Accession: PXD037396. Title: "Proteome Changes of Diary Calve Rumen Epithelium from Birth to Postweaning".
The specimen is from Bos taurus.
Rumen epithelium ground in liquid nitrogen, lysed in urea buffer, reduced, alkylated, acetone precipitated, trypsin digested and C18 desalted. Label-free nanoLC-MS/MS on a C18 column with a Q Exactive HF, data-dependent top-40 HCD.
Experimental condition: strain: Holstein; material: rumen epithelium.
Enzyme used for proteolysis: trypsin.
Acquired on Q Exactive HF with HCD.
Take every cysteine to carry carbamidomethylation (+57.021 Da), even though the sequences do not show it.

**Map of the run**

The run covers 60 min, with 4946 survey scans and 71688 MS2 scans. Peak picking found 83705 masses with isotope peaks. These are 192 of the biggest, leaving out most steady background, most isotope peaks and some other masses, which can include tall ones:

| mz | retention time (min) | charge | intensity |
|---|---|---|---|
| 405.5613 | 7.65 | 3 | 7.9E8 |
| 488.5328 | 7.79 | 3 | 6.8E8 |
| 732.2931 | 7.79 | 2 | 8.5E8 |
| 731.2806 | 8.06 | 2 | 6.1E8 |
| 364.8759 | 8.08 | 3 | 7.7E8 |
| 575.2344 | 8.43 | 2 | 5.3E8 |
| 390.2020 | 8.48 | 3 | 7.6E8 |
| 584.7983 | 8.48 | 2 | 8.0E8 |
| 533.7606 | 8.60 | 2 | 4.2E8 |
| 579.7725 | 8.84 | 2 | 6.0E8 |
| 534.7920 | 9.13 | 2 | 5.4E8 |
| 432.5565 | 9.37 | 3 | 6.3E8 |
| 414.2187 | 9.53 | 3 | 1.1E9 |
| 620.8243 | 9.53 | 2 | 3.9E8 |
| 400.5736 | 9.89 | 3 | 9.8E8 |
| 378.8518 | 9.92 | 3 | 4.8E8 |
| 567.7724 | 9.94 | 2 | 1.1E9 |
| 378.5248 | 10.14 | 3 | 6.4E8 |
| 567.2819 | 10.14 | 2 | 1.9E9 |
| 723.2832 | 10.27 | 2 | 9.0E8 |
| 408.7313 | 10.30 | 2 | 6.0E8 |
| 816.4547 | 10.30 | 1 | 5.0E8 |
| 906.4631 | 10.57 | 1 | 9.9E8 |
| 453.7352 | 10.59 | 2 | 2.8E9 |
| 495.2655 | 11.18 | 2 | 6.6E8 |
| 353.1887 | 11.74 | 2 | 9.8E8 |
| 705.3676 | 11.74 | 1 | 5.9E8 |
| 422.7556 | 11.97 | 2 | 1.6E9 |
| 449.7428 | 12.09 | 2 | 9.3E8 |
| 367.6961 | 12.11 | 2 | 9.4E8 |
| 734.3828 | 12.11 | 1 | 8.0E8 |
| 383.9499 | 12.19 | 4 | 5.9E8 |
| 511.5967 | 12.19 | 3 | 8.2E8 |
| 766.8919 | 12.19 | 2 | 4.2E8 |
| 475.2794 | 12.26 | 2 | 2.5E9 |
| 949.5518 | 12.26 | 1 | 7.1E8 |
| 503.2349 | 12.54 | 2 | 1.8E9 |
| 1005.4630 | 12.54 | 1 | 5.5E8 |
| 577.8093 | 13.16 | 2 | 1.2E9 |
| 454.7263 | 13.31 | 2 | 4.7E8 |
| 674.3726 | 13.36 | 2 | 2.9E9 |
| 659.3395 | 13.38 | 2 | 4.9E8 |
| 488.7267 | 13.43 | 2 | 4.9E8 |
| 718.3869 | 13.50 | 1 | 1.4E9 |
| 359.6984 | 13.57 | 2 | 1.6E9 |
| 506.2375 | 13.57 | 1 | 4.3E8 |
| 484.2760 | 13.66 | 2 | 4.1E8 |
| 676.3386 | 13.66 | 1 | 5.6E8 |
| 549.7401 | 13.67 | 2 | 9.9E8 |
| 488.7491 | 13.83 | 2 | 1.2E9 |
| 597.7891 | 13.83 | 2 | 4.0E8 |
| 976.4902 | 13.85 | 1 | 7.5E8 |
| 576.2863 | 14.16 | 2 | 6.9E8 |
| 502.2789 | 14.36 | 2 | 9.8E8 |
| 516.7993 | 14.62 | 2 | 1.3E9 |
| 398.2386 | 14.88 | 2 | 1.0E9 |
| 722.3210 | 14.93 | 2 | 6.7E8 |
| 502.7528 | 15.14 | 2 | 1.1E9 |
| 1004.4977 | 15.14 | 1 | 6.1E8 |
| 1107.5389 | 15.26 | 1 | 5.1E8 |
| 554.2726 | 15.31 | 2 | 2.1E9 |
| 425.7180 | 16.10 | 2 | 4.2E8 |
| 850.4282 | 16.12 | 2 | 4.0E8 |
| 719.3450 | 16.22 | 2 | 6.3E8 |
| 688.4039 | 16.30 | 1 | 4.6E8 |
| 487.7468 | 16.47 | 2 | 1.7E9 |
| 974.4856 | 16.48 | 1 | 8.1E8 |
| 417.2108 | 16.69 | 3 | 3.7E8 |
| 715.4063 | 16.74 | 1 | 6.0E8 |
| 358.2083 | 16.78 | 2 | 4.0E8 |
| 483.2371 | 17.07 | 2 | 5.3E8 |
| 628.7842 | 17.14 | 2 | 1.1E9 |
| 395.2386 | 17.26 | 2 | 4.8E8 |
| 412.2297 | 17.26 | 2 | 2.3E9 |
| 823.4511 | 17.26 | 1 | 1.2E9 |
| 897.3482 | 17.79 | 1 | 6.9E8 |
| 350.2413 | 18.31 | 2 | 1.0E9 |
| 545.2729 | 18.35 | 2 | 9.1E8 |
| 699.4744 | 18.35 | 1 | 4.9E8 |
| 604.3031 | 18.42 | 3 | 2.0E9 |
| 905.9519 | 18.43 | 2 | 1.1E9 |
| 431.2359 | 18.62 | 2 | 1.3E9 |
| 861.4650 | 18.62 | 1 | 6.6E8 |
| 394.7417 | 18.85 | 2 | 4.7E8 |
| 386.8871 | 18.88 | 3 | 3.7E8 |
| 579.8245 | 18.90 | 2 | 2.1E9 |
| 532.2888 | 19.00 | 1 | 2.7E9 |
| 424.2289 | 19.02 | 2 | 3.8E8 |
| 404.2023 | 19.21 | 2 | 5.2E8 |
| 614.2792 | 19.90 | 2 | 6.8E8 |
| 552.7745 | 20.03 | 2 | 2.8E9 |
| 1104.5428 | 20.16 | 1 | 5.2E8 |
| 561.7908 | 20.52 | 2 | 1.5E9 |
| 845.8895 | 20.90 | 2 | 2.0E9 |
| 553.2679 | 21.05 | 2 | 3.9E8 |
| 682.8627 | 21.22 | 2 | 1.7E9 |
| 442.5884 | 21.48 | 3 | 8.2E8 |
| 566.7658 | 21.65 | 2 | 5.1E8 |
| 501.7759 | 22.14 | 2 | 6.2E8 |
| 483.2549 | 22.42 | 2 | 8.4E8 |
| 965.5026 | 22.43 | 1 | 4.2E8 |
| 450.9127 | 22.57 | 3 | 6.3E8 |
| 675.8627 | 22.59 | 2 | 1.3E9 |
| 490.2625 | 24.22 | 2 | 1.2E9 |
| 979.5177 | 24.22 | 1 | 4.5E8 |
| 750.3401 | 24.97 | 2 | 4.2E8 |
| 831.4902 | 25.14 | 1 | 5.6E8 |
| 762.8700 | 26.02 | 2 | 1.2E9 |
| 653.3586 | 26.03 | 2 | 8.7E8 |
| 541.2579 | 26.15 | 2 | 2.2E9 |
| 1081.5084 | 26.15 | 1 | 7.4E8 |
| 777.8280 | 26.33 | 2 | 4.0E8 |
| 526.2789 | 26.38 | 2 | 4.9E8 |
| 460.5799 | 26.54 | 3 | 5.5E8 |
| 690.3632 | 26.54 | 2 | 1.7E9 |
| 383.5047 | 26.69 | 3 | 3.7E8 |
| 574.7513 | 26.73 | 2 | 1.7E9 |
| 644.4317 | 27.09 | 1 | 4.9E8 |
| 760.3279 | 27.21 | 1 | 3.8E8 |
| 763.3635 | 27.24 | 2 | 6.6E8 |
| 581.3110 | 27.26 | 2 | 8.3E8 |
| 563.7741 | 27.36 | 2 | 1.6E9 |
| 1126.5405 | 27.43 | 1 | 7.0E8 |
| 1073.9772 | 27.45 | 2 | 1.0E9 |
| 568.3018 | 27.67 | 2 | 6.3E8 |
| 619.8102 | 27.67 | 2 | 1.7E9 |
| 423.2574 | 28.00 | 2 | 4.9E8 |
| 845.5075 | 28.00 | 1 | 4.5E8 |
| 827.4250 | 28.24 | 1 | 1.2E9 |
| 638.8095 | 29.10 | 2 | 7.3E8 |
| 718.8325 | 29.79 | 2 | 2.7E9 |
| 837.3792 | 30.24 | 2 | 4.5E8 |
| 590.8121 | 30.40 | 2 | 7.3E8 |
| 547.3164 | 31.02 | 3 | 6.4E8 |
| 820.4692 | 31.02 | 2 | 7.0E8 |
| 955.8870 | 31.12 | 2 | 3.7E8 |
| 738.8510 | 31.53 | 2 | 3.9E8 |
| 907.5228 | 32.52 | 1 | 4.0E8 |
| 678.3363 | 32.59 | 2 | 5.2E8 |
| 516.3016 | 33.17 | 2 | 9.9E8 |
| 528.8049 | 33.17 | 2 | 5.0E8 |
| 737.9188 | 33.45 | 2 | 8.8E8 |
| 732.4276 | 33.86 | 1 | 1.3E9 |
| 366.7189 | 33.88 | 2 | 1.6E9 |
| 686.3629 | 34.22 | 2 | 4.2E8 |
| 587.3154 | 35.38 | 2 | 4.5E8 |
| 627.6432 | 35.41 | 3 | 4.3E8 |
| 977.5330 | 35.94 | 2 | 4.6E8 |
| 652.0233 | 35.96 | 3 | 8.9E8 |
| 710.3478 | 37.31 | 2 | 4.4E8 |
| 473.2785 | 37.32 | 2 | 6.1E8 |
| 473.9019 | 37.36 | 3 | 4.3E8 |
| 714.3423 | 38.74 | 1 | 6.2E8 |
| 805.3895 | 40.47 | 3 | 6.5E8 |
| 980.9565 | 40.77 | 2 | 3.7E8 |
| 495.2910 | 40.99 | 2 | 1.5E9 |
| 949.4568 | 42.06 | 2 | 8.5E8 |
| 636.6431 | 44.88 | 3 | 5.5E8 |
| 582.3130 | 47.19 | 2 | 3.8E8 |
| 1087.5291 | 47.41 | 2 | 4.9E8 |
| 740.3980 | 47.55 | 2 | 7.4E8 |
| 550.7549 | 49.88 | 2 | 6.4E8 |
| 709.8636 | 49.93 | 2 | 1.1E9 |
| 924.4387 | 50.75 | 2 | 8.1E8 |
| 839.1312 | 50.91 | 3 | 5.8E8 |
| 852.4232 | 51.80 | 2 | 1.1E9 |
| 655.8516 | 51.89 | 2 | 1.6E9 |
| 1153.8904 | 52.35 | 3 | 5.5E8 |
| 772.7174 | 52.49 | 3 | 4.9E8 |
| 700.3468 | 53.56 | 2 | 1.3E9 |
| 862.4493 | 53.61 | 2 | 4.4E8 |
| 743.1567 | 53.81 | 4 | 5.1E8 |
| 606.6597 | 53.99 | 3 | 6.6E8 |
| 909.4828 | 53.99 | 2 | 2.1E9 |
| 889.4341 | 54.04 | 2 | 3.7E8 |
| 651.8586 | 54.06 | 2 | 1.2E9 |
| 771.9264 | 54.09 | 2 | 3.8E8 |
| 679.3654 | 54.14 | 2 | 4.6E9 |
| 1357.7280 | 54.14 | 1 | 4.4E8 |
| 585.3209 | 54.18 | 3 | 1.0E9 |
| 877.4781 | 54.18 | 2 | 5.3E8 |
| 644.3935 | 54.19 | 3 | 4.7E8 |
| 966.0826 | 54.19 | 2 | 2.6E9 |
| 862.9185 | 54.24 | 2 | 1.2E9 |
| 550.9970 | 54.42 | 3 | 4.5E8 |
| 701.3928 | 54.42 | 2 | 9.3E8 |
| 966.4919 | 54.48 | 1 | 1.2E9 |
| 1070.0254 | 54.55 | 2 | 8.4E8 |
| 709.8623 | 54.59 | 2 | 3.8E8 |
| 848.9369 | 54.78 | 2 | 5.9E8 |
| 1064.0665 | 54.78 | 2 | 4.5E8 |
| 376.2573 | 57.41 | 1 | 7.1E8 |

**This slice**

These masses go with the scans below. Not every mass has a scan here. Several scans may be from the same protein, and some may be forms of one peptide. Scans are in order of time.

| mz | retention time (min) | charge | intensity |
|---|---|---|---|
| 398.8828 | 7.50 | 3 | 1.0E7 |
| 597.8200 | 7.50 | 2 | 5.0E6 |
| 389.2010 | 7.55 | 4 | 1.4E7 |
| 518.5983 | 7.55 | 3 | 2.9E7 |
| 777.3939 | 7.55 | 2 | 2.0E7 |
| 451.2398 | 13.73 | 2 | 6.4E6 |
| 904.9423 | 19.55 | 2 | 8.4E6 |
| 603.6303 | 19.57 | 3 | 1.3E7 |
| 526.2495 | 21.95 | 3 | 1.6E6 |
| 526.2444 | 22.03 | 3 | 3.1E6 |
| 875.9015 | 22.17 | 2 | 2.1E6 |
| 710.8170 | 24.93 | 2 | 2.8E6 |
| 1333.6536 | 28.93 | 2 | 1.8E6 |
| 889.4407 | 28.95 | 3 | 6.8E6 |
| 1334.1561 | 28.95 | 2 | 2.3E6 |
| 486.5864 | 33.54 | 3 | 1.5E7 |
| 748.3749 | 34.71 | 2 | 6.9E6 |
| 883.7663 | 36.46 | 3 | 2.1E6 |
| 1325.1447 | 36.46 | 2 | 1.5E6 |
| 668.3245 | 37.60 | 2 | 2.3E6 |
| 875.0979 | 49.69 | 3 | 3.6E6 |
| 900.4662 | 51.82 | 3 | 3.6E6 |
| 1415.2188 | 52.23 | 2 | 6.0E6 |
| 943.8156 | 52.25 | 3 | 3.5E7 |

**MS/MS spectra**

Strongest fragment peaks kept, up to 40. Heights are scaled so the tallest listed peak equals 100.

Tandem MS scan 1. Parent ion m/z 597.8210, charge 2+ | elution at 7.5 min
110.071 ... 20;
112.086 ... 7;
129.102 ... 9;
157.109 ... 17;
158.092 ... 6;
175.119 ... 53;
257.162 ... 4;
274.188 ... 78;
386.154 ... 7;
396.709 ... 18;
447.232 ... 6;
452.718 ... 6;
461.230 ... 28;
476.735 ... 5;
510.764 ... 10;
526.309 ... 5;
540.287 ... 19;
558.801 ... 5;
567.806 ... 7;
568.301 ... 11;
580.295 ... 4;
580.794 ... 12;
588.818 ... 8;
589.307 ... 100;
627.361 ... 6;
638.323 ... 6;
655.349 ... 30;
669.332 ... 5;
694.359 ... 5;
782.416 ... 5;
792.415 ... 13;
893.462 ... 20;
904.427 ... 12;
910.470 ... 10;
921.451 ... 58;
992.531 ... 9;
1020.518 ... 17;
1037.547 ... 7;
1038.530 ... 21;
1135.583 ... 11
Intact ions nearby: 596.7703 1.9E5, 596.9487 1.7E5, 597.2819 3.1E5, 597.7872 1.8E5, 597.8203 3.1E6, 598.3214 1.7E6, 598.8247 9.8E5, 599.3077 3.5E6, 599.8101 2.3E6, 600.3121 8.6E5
Peptide candidates:
  RQQLEHEVR	99%
Protein: Periplakin (PPL, F1N2K8)
Interpreted peaks: 589.31 p-NH3^2, 274.19 y(2), 921.45 b(7), 175.12 y(1), 655.35 b(5), 461.23 b(7)^2, 1038.53 y(8), 110.07 Imm-H, 893.46 a(7), 540.29 y(4), 396.71 b(6)^2, 1020.52 b(8), 157.11 y(1)-H2O, 792.42 b(6), 904.43 b(7)-NH3, 510.76 b(8)^2, 910.47 y(7), 992.53 a(8), 588.82 p-H2O^2, 112.09 Imm-R-NH3, 452.72 b(7)-NH3^2, 158.09 y(1)-NH3, 447.23 y(7)-NH3^2, 627.36 a(5), 638.32 b(5)-NH3, 782.42 y(6), 526.31 b(4), 669.33 y(5), 257.16 y(2)-NH3

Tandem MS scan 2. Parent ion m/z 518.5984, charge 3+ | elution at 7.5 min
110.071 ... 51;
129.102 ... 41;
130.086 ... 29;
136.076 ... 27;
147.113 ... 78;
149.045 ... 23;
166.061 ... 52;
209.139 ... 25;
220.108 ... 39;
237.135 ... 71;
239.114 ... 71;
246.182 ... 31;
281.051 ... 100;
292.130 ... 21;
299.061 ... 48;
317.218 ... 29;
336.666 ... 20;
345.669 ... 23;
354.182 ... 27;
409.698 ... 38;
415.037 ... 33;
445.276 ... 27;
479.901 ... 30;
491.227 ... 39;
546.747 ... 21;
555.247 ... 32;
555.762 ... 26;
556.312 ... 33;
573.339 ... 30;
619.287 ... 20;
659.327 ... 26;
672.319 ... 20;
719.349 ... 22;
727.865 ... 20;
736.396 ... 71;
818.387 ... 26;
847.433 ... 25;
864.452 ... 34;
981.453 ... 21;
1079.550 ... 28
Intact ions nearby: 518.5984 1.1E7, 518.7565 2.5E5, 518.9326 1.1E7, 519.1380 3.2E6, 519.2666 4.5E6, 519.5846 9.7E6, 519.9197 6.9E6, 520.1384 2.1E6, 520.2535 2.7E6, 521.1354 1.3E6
Peptide candidates:
  VHTHSQQYQQAVK	99%
Protein: Periplakin (PPL, F1N2K8)
Interpreted peaks: 147.11 y(1), 736.40 y(6), 237.14 b(2), 239.11 int. HT, 110.07 Imm-H, 129.10 y(1)-H2O, 491.23 b(8)^2, 409.70 b(7)^2, 864.45 y(7), 556.31 y(5)-NH3, 246.18 y(2), 573.34 y(5), 130.09 y(1)-NH3, 317.22 y(3), 1079.55 y(9), 445.28 y(4), 136.08 Imm-Y, 659.33 y(11)^2, 818.39 b(7), 209.14 a(2), 847.43 y(7)-NH3, 345.67 b(6)^2, 719.35 y(12)-NH3^2, 546.75 b(9)-NH3^2, 981.45 b(8), 292.13 int. QY, 727.87 y(12)^2, 619.29 b(10)^2, 672.32 b(6)-H2O, 336.67 b(6)-H2O^2

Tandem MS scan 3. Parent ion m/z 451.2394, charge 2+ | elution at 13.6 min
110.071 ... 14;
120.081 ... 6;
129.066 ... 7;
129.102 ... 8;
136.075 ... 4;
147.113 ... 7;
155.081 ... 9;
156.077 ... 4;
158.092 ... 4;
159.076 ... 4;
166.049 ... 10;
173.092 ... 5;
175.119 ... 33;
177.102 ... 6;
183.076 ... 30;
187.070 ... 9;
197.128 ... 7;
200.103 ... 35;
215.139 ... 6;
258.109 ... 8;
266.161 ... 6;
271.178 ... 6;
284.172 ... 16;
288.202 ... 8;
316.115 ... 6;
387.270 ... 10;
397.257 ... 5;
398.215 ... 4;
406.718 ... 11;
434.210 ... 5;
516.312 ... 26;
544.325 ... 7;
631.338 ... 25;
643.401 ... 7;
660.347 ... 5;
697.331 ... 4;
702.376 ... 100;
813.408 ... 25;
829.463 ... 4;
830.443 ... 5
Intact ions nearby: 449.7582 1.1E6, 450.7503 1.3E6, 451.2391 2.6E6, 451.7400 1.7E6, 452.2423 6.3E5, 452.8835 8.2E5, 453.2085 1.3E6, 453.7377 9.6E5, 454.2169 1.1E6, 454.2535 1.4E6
Peptide candidates:
  AQADEVLR	99%
Protein: Periplakin (PPL, F1N2K8)
Interpreted peaks: 702.38 y(6), 200.10 b(2), 175.12 y(1), 183.08 b(2)-NH3, 516.31 y(4), 813.41 y(7)-NH3, 631.34 y(5), 406.72 y(7)-H2O^2, 387.27 y(3), 187.07 int. AD, 288.20 y(2), 271.18 y(2)-NH3, 316.12 int. ADE, 159.08 int. AD-CO, 158.09 y(1)-NH3

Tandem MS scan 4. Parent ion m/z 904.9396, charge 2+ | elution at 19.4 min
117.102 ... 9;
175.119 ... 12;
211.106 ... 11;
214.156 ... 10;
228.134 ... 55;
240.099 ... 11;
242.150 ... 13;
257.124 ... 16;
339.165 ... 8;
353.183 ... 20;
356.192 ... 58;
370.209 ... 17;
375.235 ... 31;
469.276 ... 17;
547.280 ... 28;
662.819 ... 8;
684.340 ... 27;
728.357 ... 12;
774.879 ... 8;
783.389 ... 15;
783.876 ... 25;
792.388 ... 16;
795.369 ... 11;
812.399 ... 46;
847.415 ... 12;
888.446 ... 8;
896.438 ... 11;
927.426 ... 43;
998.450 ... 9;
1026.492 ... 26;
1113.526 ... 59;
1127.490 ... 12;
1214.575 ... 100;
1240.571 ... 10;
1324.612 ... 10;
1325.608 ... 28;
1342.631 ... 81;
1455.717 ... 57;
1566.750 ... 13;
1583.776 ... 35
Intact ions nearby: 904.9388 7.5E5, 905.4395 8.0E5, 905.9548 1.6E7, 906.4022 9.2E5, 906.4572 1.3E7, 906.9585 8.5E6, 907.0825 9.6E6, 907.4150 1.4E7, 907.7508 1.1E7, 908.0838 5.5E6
Peptide candidates:
  QQLAQLEAQEGEAHEK	90%
Protein: Periplakin (PPL, F1N2K8)
Interpreted peaks: 927.43 y(8), 1325.61 b(12), 353.18 b(3)-NH3, 370.21 b(3), 257.12 b(2), 1127.49 y(10), 896.44 p-NH3^2, 240.10 b(2)-NH3, 1240.57 y(11), 998.45 y(9)

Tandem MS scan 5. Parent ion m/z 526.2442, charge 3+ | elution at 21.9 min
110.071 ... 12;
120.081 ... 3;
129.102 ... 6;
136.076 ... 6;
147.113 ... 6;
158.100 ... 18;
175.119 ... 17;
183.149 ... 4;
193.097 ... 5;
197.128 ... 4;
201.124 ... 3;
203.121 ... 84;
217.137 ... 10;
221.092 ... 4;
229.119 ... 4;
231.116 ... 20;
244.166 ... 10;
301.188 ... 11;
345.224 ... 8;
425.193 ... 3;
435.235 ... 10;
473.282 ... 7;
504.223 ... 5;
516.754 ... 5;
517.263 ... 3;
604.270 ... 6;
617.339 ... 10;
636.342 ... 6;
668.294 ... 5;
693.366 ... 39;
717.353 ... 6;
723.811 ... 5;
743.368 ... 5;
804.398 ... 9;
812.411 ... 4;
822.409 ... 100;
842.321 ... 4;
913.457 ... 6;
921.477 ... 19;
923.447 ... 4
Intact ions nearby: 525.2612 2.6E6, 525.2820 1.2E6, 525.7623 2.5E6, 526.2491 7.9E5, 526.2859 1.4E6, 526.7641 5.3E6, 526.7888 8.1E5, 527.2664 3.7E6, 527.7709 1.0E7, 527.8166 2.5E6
Peptide candidates:
  IQEELDEEMERR	90%
Protein: Periplakin (PPL, F1N2K8)
Interpreted peaks: 175.12 y(1), 668.29 y(10)^2, 723.81 y(11)-NH3^2, 425.19 y(6)^2
Likely co-fragmented peptide: MVEGYQGLR, charge 2, m/z 526.76; its peaks: 231.12 b(2), 345.22 y(3), 473.28 y(4), 636.34 y(5), 693.37 y(6), 822.41 y(7), 921.48 y(8)

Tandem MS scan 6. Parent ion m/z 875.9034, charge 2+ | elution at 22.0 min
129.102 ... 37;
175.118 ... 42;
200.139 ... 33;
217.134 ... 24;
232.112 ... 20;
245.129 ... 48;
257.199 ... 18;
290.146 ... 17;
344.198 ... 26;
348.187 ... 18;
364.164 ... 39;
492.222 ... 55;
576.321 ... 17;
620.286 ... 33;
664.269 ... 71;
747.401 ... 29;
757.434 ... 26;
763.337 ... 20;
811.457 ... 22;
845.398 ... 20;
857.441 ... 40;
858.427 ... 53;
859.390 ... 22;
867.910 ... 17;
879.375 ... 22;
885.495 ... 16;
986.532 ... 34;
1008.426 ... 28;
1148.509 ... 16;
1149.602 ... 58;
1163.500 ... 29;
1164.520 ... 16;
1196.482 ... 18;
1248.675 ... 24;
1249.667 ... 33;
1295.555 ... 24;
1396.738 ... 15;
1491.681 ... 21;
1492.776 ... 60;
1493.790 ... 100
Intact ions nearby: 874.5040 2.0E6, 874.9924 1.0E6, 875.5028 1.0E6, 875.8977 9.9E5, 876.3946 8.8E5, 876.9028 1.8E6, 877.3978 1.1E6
Peptide candidates:
  QVDLERECVSQEEK with an M+2 precursor	35%
  Q[Deamidated]VDLERECVSQEEK with an M+1 precursor	30%
  none of these	35%
A deamidated peptide is hard to tell from a heavier isotope of the unmodified one.
Protein: Periplakin (PPL, F1N2K8), if the peptide is right
Interpreted peaks for the first candidate: 129.10 y(1)-H2O, 200.14 a(2), 620.29 y(5), 1008.43 y(8), 879.38 y(7), 1164.52 y(9)

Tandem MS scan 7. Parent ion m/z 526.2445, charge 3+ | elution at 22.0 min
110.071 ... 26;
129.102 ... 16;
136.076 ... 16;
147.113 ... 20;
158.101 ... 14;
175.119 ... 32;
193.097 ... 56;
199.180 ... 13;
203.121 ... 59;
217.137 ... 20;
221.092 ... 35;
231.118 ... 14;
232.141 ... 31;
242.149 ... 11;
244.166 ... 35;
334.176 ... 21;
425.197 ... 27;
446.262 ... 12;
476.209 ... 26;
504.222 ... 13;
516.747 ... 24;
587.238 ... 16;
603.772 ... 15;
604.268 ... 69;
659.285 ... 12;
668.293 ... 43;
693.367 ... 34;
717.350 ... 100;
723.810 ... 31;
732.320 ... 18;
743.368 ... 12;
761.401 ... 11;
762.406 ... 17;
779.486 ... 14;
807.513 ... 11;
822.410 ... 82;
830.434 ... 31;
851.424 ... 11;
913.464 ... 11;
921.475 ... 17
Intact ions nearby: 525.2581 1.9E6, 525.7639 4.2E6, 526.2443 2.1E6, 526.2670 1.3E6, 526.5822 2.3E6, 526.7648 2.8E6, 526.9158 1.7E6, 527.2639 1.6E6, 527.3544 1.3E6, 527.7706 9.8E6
Same precursor as scan 5 and at about the same time. The peaks in common include scan 5's y(1), y(6)^2 and y(10)^2.
Peptide candidates:
  IQEELDEEMERR	90%
Protein: Periplakin (PPL, F1N2K8)
Interpreted peaks: 668.29 y(10)^2, 175.12 y(1), 723.81 y(11)-NH3^2, 425.20 y(6)^2, 732.32 y(11)^2, 603.77 y(9)^2, 659.29 y(10)-H2O^2, 242.15 b(2)

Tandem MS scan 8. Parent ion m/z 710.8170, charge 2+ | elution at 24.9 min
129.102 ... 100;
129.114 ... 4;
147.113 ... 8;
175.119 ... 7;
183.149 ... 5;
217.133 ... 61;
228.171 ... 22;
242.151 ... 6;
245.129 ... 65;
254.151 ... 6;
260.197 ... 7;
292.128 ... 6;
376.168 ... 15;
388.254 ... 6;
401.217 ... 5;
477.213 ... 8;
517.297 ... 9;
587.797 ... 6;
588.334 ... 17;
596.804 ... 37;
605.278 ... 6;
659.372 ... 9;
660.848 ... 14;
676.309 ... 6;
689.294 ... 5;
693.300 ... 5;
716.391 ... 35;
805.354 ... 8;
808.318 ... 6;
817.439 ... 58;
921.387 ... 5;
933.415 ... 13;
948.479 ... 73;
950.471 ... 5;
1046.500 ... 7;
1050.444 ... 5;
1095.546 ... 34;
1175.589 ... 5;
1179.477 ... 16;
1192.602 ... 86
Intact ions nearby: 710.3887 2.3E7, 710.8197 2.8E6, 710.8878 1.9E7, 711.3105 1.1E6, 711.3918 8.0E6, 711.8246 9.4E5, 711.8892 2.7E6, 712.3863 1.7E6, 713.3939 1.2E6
Peptide candidates:
  IQEELDEEMER	90%
Protein: Periplakin (PPL, F1N2K8)
Interpreted peaks: 1179.48 y(9), 175.12 y(1), 808.32 y(6), 242.15 b(2), 1050.44 y(8), 129.11 Imm-R

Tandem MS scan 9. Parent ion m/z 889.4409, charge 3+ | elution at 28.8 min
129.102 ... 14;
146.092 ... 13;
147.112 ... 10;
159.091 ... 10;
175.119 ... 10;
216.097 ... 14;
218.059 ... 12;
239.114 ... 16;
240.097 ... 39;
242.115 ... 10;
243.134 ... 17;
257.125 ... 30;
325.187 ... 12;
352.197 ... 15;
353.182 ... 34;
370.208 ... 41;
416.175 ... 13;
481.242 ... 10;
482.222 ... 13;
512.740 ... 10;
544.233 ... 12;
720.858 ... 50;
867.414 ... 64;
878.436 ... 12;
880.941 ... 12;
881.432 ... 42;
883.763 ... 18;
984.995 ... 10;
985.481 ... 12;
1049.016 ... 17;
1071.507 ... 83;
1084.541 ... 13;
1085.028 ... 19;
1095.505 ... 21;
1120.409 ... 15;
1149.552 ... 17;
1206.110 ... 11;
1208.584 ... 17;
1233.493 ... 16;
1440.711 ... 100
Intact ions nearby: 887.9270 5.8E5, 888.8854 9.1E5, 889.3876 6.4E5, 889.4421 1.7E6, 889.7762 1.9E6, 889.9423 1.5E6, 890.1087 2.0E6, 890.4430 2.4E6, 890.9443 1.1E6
Peptide candidates:
  QQLEAGASQEALPGSKPGPGAEETWK	90%
Protein: Periplakin (PPL, F1N2K8)
Interpreted peaks: 1440.71 y(14), 1071.51 y(10), 720.86 y(14)^2, 370.21 b(3), 240.10 b(2)-NH3, 353.18 b(3)-NH3, 257.13 b(2), 1095.51 b(11)-H2O, 883.76 p-NH3^3, 1049.02 y(21)^2, 243.13 int. LE, 1208.58 b(12)-H2O, 239.11 b(2)-H2O, 352.20 b(3)-H2O, 129.10 y(1)-H2O, 216.10 int. SQ, 1084.54 y(22)^2, 416.18 int. ASQE, 482.22 b(4)-NH3, 481.24 b(4)-H2O, 985.00 y(19)^2, 242.12 int. PGS, 147.11 y(1), 159.09 Imm-W

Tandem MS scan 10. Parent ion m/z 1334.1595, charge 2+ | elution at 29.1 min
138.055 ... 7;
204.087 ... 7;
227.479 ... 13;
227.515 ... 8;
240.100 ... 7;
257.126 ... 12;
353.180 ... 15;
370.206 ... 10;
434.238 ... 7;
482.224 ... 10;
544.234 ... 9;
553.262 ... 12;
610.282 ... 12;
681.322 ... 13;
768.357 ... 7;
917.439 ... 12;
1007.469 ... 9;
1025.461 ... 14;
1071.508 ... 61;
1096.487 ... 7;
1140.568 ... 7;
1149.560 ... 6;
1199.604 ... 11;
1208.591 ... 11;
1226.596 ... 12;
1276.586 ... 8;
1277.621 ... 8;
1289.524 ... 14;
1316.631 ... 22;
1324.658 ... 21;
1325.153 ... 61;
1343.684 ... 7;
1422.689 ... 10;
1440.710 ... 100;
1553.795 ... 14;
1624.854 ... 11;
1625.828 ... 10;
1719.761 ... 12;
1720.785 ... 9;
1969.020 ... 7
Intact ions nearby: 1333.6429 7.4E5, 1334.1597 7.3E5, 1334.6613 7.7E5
Peptide candidates:
  QQLEAGASQEALPGSKPGPGAEETWK with an M+1 precursor	90%
Protein: Periplakin (PPL, F1N2K8)
Interpreted peaks: 1440.71 y(14), 1071.51 y(10), 1325.15 p-NH3^2, 1324.66 p-H2O^2, 353.18 b(3)-NH3, 1553.80 y(15), 1025.46 b(10)-NH3, 681.32 b(7)-NH3, 1226.60 b(12), 553.26 b(5)-NH3, 610.28 b(6)-NH3, 917.44 y(8), 257.13 b(2), 1199.60 y(11), 1624.85 y(16), 1208.59 b(12)-H2O, 370.21 b(3), 482.22 b(4)-NH3, 1422.69 y(14)-H2O, 768.36 b(8)-NH3, 240.10 b(2)-NH3, 1343.68 y(13), 434.24 y(3), 1096.49 b(11)-NH3

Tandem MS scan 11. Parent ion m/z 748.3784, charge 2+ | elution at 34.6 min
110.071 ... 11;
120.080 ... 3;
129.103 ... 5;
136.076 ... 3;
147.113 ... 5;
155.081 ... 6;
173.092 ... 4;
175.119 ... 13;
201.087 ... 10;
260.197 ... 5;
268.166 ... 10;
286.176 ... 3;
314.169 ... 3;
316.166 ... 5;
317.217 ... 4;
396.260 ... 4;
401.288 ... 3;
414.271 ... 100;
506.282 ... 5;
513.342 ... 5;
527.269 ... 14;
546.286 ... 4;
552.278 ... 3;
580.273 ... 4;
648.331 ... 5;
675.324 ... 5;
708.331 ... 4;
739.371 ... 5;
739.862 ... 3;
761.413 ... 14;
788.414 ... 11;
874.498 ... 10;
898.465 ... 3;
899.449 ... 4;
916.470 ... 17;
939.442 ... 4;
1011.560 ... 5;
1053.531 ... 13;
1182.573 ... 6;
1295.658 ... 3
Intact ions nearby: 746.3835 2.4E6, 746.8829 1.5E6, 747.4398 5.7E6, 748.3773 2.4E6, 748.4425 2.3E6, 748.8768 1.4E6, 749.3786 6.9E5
Peptide candidates:
  AELEHQLEELER	90%
Protein: Periplakin (PPL, F1N2K8)
Interpreted peaks: 916.47 y(7), 527.27 y(8)^2, 1053.53 y(8), 175.12 y(1), 788.41 y(6), 110.07 Imm-H, 201.09 b(2), 1182.57 y(9), 675.32 y(5), 648.33 y(10)^2, 739.37 p-H2O^2, 708.33 b(6), 173.09 a(2), 899.45 y(7)-NH3, 546.29 y(4), 580.27 b(5), 739.86 p-NH3^2, 552.28 a(5), 286.18 a(3), 314.17 b(3), 1295.66 y(10), 898.47 y(7)-H2O

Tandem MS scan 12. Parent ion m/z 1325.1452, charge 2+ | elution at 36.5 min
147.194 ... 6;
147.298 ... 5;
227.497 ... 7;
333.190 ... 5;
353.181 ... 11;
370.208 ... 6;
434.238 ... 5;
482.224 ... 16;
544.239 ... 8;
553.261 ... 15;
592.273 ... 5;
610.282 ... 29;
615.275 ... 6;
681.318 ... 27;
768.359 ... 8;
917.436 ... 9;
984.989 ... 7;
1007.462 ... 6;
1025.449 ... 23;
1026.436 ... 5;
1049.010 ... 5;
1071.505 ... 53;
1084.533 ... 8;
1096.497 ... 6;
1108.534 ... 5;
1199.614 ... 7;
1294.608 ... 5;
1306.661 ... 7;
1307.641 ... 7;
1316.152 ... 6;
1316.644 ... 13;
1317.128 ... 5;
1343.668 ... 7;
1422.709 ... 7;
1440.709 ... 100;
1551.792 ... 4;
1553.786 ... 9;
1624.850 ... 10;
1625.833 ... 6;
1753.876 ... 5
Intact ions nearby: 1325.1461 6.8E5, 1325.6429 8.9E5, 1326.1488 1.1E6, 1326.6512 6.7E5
Compared with scan 9, the neutral mass is about 17.03 Da lighter. Shared peaks include that scan's y(10), y(14), y(19)^2, y(21)^2 and y(22)^2. Shifted by that mass: that scan's b(3) to 353.18.
Peptide candidates:
  [Gln->pyro-Glu]-QQLEAGASQEALPGSKPGPGAEETWK	99%
Protein: Periplakin (PPL, F1N2K8)
Interpreted peaks: 1440.71 y(14), 1071.51 y(10), 610.28 b(6), 681.32 b(7), 1025.45 b(10), 482.22 b(4), 553.26 b(5), 1316.64 p-NH3^2, 353.18 b(3), 1624.85 y(16), 1553.79 y(15), 917.44 y(8), 768.36 b(8), 1084.53 y(22)^2, 1199.61 y(11), 984.99 y(19)^2, 1422.71 y(14)-H2O, 1343.67 y(13), 1096.50 b(11), 1316.15 p-H2O^2, 370.21 int. PGSK, 1108.53 b(23)^2, 1753.88 y(17), 434.24 y(3), 1049.01 y(21)^2, 333.19 y(2), 592.27 b(6)-H2O

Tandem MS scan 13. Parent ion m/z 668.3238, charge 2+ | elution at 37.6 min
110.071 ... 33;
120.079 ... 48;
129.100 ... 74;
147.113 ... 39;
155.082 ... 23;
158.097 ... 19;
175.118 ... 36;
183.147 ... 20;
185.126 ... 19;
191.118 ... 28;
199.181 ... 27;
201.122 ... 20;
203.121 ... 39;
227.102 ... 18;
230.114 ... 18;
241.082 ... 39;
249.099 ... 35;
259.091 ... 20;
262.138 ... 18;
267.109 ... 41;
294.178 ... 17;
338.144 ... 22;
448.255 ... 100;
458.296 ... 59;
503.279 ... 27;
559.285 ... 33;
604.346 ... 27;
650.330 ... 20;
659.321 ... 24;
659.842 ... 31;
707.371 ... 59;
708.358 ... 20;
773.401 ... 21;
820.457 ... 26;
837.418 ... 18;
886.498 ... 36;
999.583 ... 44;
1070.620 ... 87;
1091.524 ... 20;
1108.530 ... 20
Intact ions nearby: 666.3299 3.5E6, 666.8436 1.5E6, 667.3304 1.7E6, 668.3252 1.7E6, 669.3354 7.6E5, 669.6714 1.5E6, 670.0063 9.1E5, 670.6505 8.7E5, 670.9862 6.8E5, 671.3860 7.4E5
Peptide candidates:
  QEEELGFLQDK	99%
Protein: Periplakin (PPL, F1N2K8)
Interpreted peaks: 707.37 y(6), 120.08 Imm-F, 147.11 y(1), 241.08 b(2)-NH3, 503.28 y(4), 820.46 y(7), 659.32 p-H2O^2, 230.11 a(2), 262.14 y(2)

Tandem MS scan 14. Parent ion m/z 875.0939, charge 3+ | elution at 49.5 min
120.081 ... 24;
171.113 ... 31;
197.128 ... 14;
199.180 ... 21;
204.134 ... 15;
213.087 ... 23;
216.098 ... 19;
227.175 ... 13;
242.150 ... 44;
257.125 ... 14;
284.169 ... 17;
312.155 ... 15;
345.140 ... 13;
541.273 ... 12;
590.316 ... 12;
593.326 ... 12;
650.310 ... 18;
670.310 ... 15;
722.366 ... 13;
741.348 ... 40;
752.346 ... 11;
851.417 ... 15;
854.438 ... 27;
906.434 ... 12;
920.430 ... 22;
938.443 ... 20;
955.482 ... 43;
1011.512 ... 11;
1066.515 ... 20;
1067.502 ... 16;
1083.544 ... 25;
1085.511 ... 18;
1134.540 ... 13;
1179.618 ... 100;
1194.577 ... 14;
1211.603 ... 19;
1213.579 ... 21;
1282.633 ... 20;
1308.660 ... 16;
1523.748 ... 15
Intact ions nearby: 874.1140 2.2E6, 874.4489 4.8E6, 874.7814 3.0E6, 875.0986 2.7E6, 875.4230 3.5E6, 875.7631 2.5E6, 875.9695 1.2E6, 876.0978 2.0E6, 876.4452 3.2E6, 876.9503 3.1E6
Peptide candidates:
  VPDPALEESFQQAQQTLAEEQHK	90%
  PVDPALEESFQQAQQTLAEEQHK	5%
The peaks leave doubt about the order of one residue pair.
Protein: Periplakin (PPL, F1N2K8)
Interpreted peaks for the first candidate: 955.48 y(8), 741.35 y(6), 854.44 y(7), 1083.54 y(9), 120.08 Imm-F, 213.09 int. PD, 920.43 b(9)-H2O, 1213.58 b(11), 938.44 b(9), 1282.63 y(11), 1066.52 y(9)-NH3, 1211.60 y(10), 1085.51 b(10), 284.17 y(2), 1067.50 b(10)-H2O, 670.31 y(5), 312.16 b(3), 851.42 b(8), 1194.58 y(10)-NH3, 197.13 b(2), 257.13 int. QQ, 722.37 b(7), 593.33 b(6), 541.27 y(4)

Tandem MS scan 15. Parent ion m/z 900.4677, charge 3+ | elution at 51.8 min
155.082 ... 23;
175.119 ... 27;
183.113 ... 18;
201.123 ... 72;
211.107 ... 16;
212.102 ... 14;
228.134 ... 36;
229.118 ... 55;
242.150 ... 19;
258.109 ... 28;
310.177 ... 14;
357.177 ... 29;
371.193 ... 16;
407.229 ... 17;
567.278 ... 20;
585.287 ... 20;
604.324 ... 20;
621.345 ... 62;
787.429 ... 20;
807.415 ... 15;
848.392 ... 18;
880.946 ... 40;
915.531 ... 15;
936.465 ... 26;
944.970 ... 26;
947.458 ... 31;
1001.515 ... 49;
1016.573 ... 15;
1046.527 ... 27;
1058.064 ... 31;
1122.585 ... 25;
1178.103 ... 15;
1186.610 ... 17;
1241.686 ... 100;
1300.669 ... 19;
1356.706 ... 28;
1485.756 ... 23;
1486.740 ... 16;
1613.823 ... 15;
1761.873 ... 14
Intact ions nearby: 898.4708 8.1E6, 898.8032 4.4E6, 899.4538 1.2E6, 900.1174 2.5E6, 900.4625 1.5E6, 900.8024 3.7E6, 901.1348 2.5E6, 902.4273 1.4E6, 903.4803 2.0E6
Peptide candidates:
  EVVQEILQFQEDPQTKEEVAALR	99%
Protein: Periplakin (PPL, F1N2K8)
Interpreted peaks: 1241.69 y(11), 201.12 a(2), 621.35 y(11)^2, 229.12 b(2), 1001.52 y(17)^2, 880.95 y(15)^2, 228.13 int. VQ, 1058.06 y(18)^2, 357.18 int. VQE, 1356.71 y(12), 258.11 int. QE, 175.12 y(1), 936.47 y(16)-NH3^2, 944.97 y(16)^2, 1122.59 y(19)^2, 1485.76 y(13), 585.29 b(5), 787.43 y(7), 567.28 b(5)-H2O, 242.15 int. LQ, 1186.61 y(20)^2, 211.11 b(2)-H2O, 371.19 int. QEI, 1016.57 y(9), 1178.10 y(20)-NH3^2, 915.53 y(8), 1613.82 y(14), 807.42 y(14)^2, 310.18 b(3)-H2O

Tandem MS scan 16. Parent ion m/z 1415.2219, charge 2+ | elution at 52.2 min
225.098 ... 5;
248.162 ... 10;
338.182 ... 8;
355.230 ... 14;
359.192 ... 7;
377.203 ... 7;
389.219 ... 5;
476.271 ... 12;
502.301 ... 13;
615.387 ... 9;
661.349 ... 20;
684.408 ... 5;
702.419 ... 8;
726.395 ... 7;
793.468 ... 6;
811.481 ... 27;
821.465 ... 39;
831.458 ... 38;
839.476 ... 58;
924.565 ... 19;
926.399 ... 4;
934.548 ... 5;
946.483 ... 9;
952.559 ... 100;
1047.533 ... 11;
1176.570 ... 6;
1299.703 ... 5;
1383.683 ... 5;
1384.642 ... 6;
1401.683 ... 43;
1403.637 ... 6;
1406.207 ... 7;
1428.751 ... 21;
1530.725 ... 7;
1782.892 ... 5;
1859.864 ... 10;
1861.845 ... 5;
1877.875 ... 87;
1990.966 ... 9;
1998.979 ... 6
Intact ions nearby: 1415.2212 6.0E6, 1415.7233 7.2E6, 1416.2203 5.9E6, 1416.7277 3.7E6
Peptide candidates:
  LLQFLSHIPSYEPQETDGLGQVETK	99%
Protein: Periplakin (PPL, F1N2K8)
Interpreted peaks: 952.56 b(8), 1877.88 y(17), 839.48 b(7), 1401.68 y(13), 821.47 b(7)-H2O, 831.46 y(8), 811.48 a(7), 1428.75 b(12), 661.35 y(6), 924.57 a(8), 355.23 b(3), 502.30 b(4), 476.27 y(4), 1047.53 y(10), 1859.86 y(17)-H2O, 248.16 y(2), 1990.97 y(18), 946.48 y(9), 615.39 b(5), 702.42 b(6), 338.18 int. LSH, 359.19 y(3)-H2O, 1406.21 p-H2O^2, 1530.73 y(14), 377.20 y(3), 1998.98 b(17), 1176.57 y(11), 1384.64 y(13)-NH3, 684.41 b(6)-H2O, 934.55 b(8)-H2O, 389.22 int. LQF, 1383.68 y(13)-H2O, 1299.70 b(11), 225.10 int. SH, 1782.89 b(15)

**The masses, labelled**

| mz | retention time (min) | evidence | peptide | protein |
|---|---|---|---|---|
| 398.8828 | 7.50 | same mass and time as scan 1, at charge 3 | RQQLEHEVR | PPL |
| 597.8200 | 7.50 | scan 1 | RQQLEHEVR | PPL |
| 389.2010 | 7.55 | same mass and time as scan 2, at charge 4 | VHTHSQQYQQAVK | PPL |
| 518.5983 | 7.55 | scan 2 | VHTHSQQYQQAVK | PPL |
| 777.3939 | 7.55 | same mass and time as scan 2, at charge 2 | VHTHSQQYQQAVK | PPL |
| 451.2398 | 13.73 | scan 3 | AQADEVLR | PPL |
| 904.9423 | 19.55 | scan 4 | QQLAQLEAQEGEAHEK | PPL |
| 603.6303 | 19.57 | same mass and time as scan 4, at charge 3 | QQLAQLEAQEGEAHEK | PPL |
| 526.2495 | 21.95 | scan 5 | IQEELDEEMERR | PPL |
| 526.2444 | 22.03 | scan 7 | IQEELDEEMERR | PPL |
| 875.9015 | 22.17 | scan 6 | QVDLERECVSQEEK with an M+2 precursor (only a guess) | PPL, if the peptide is right |
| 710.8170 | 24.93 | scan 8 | IQEELDEEMER | PPL |
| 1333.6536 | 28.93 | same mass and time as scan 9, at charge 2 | QQLEAGASQEALPGSKPGPGAEETWK | PPL |
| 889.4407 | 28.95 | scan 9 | QQLEAGASQEALPGSKPGPGAEETWK | PPL |
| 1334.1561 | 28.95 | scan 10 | QQLEAGASQEALPGSKPGPGAEETWK with an M+1 precursor | PPL |
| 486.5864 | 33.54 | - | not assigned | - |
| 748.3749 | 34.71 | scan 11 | AELEHQLEELER | PPL |
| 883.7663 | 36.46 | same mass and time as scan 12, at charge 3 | [Gln->pyro-Glu]-QQLEAGASQEALPGSKPGPGAEETWK | PPL |
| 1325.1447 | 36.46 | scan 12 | [Gln->pyro-Glu]-QQLEAGASQEALPGSKPGPGAEETWK | PPL |
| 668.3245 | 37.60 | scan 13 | QEEELGFLQDK | PPL |
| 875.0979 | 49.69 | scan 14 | VPDPALEESFQQAQQTLAEEQHK | PPL |
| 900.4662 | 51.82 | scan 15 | EVVQEILQFQEDPQTKEEVAALR | PPL |
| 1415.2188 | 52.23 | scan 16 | LLQFLSHIPSYEPQETDGLGQVETK | PPL |
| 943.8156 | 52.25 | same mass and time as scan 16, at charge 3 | LLQFLSHIPSYEPQETDGLGQVETK | PPL |

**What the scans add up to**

- Scans 1, 2, 3, 4, 5, 7, 8, 9, 10, 11, 12, 13, 14, 15 and 16: 12 peptides of Periplakin (PPL, F1N2K8). These scans cover residues 854-878, 899-911, 981-1026, 1053-1075, 1117-1124, 1199-1209, 1402-1424, 1509-1520 and 1537-1552 of its 1871 residues. Scan 6 may belong here too.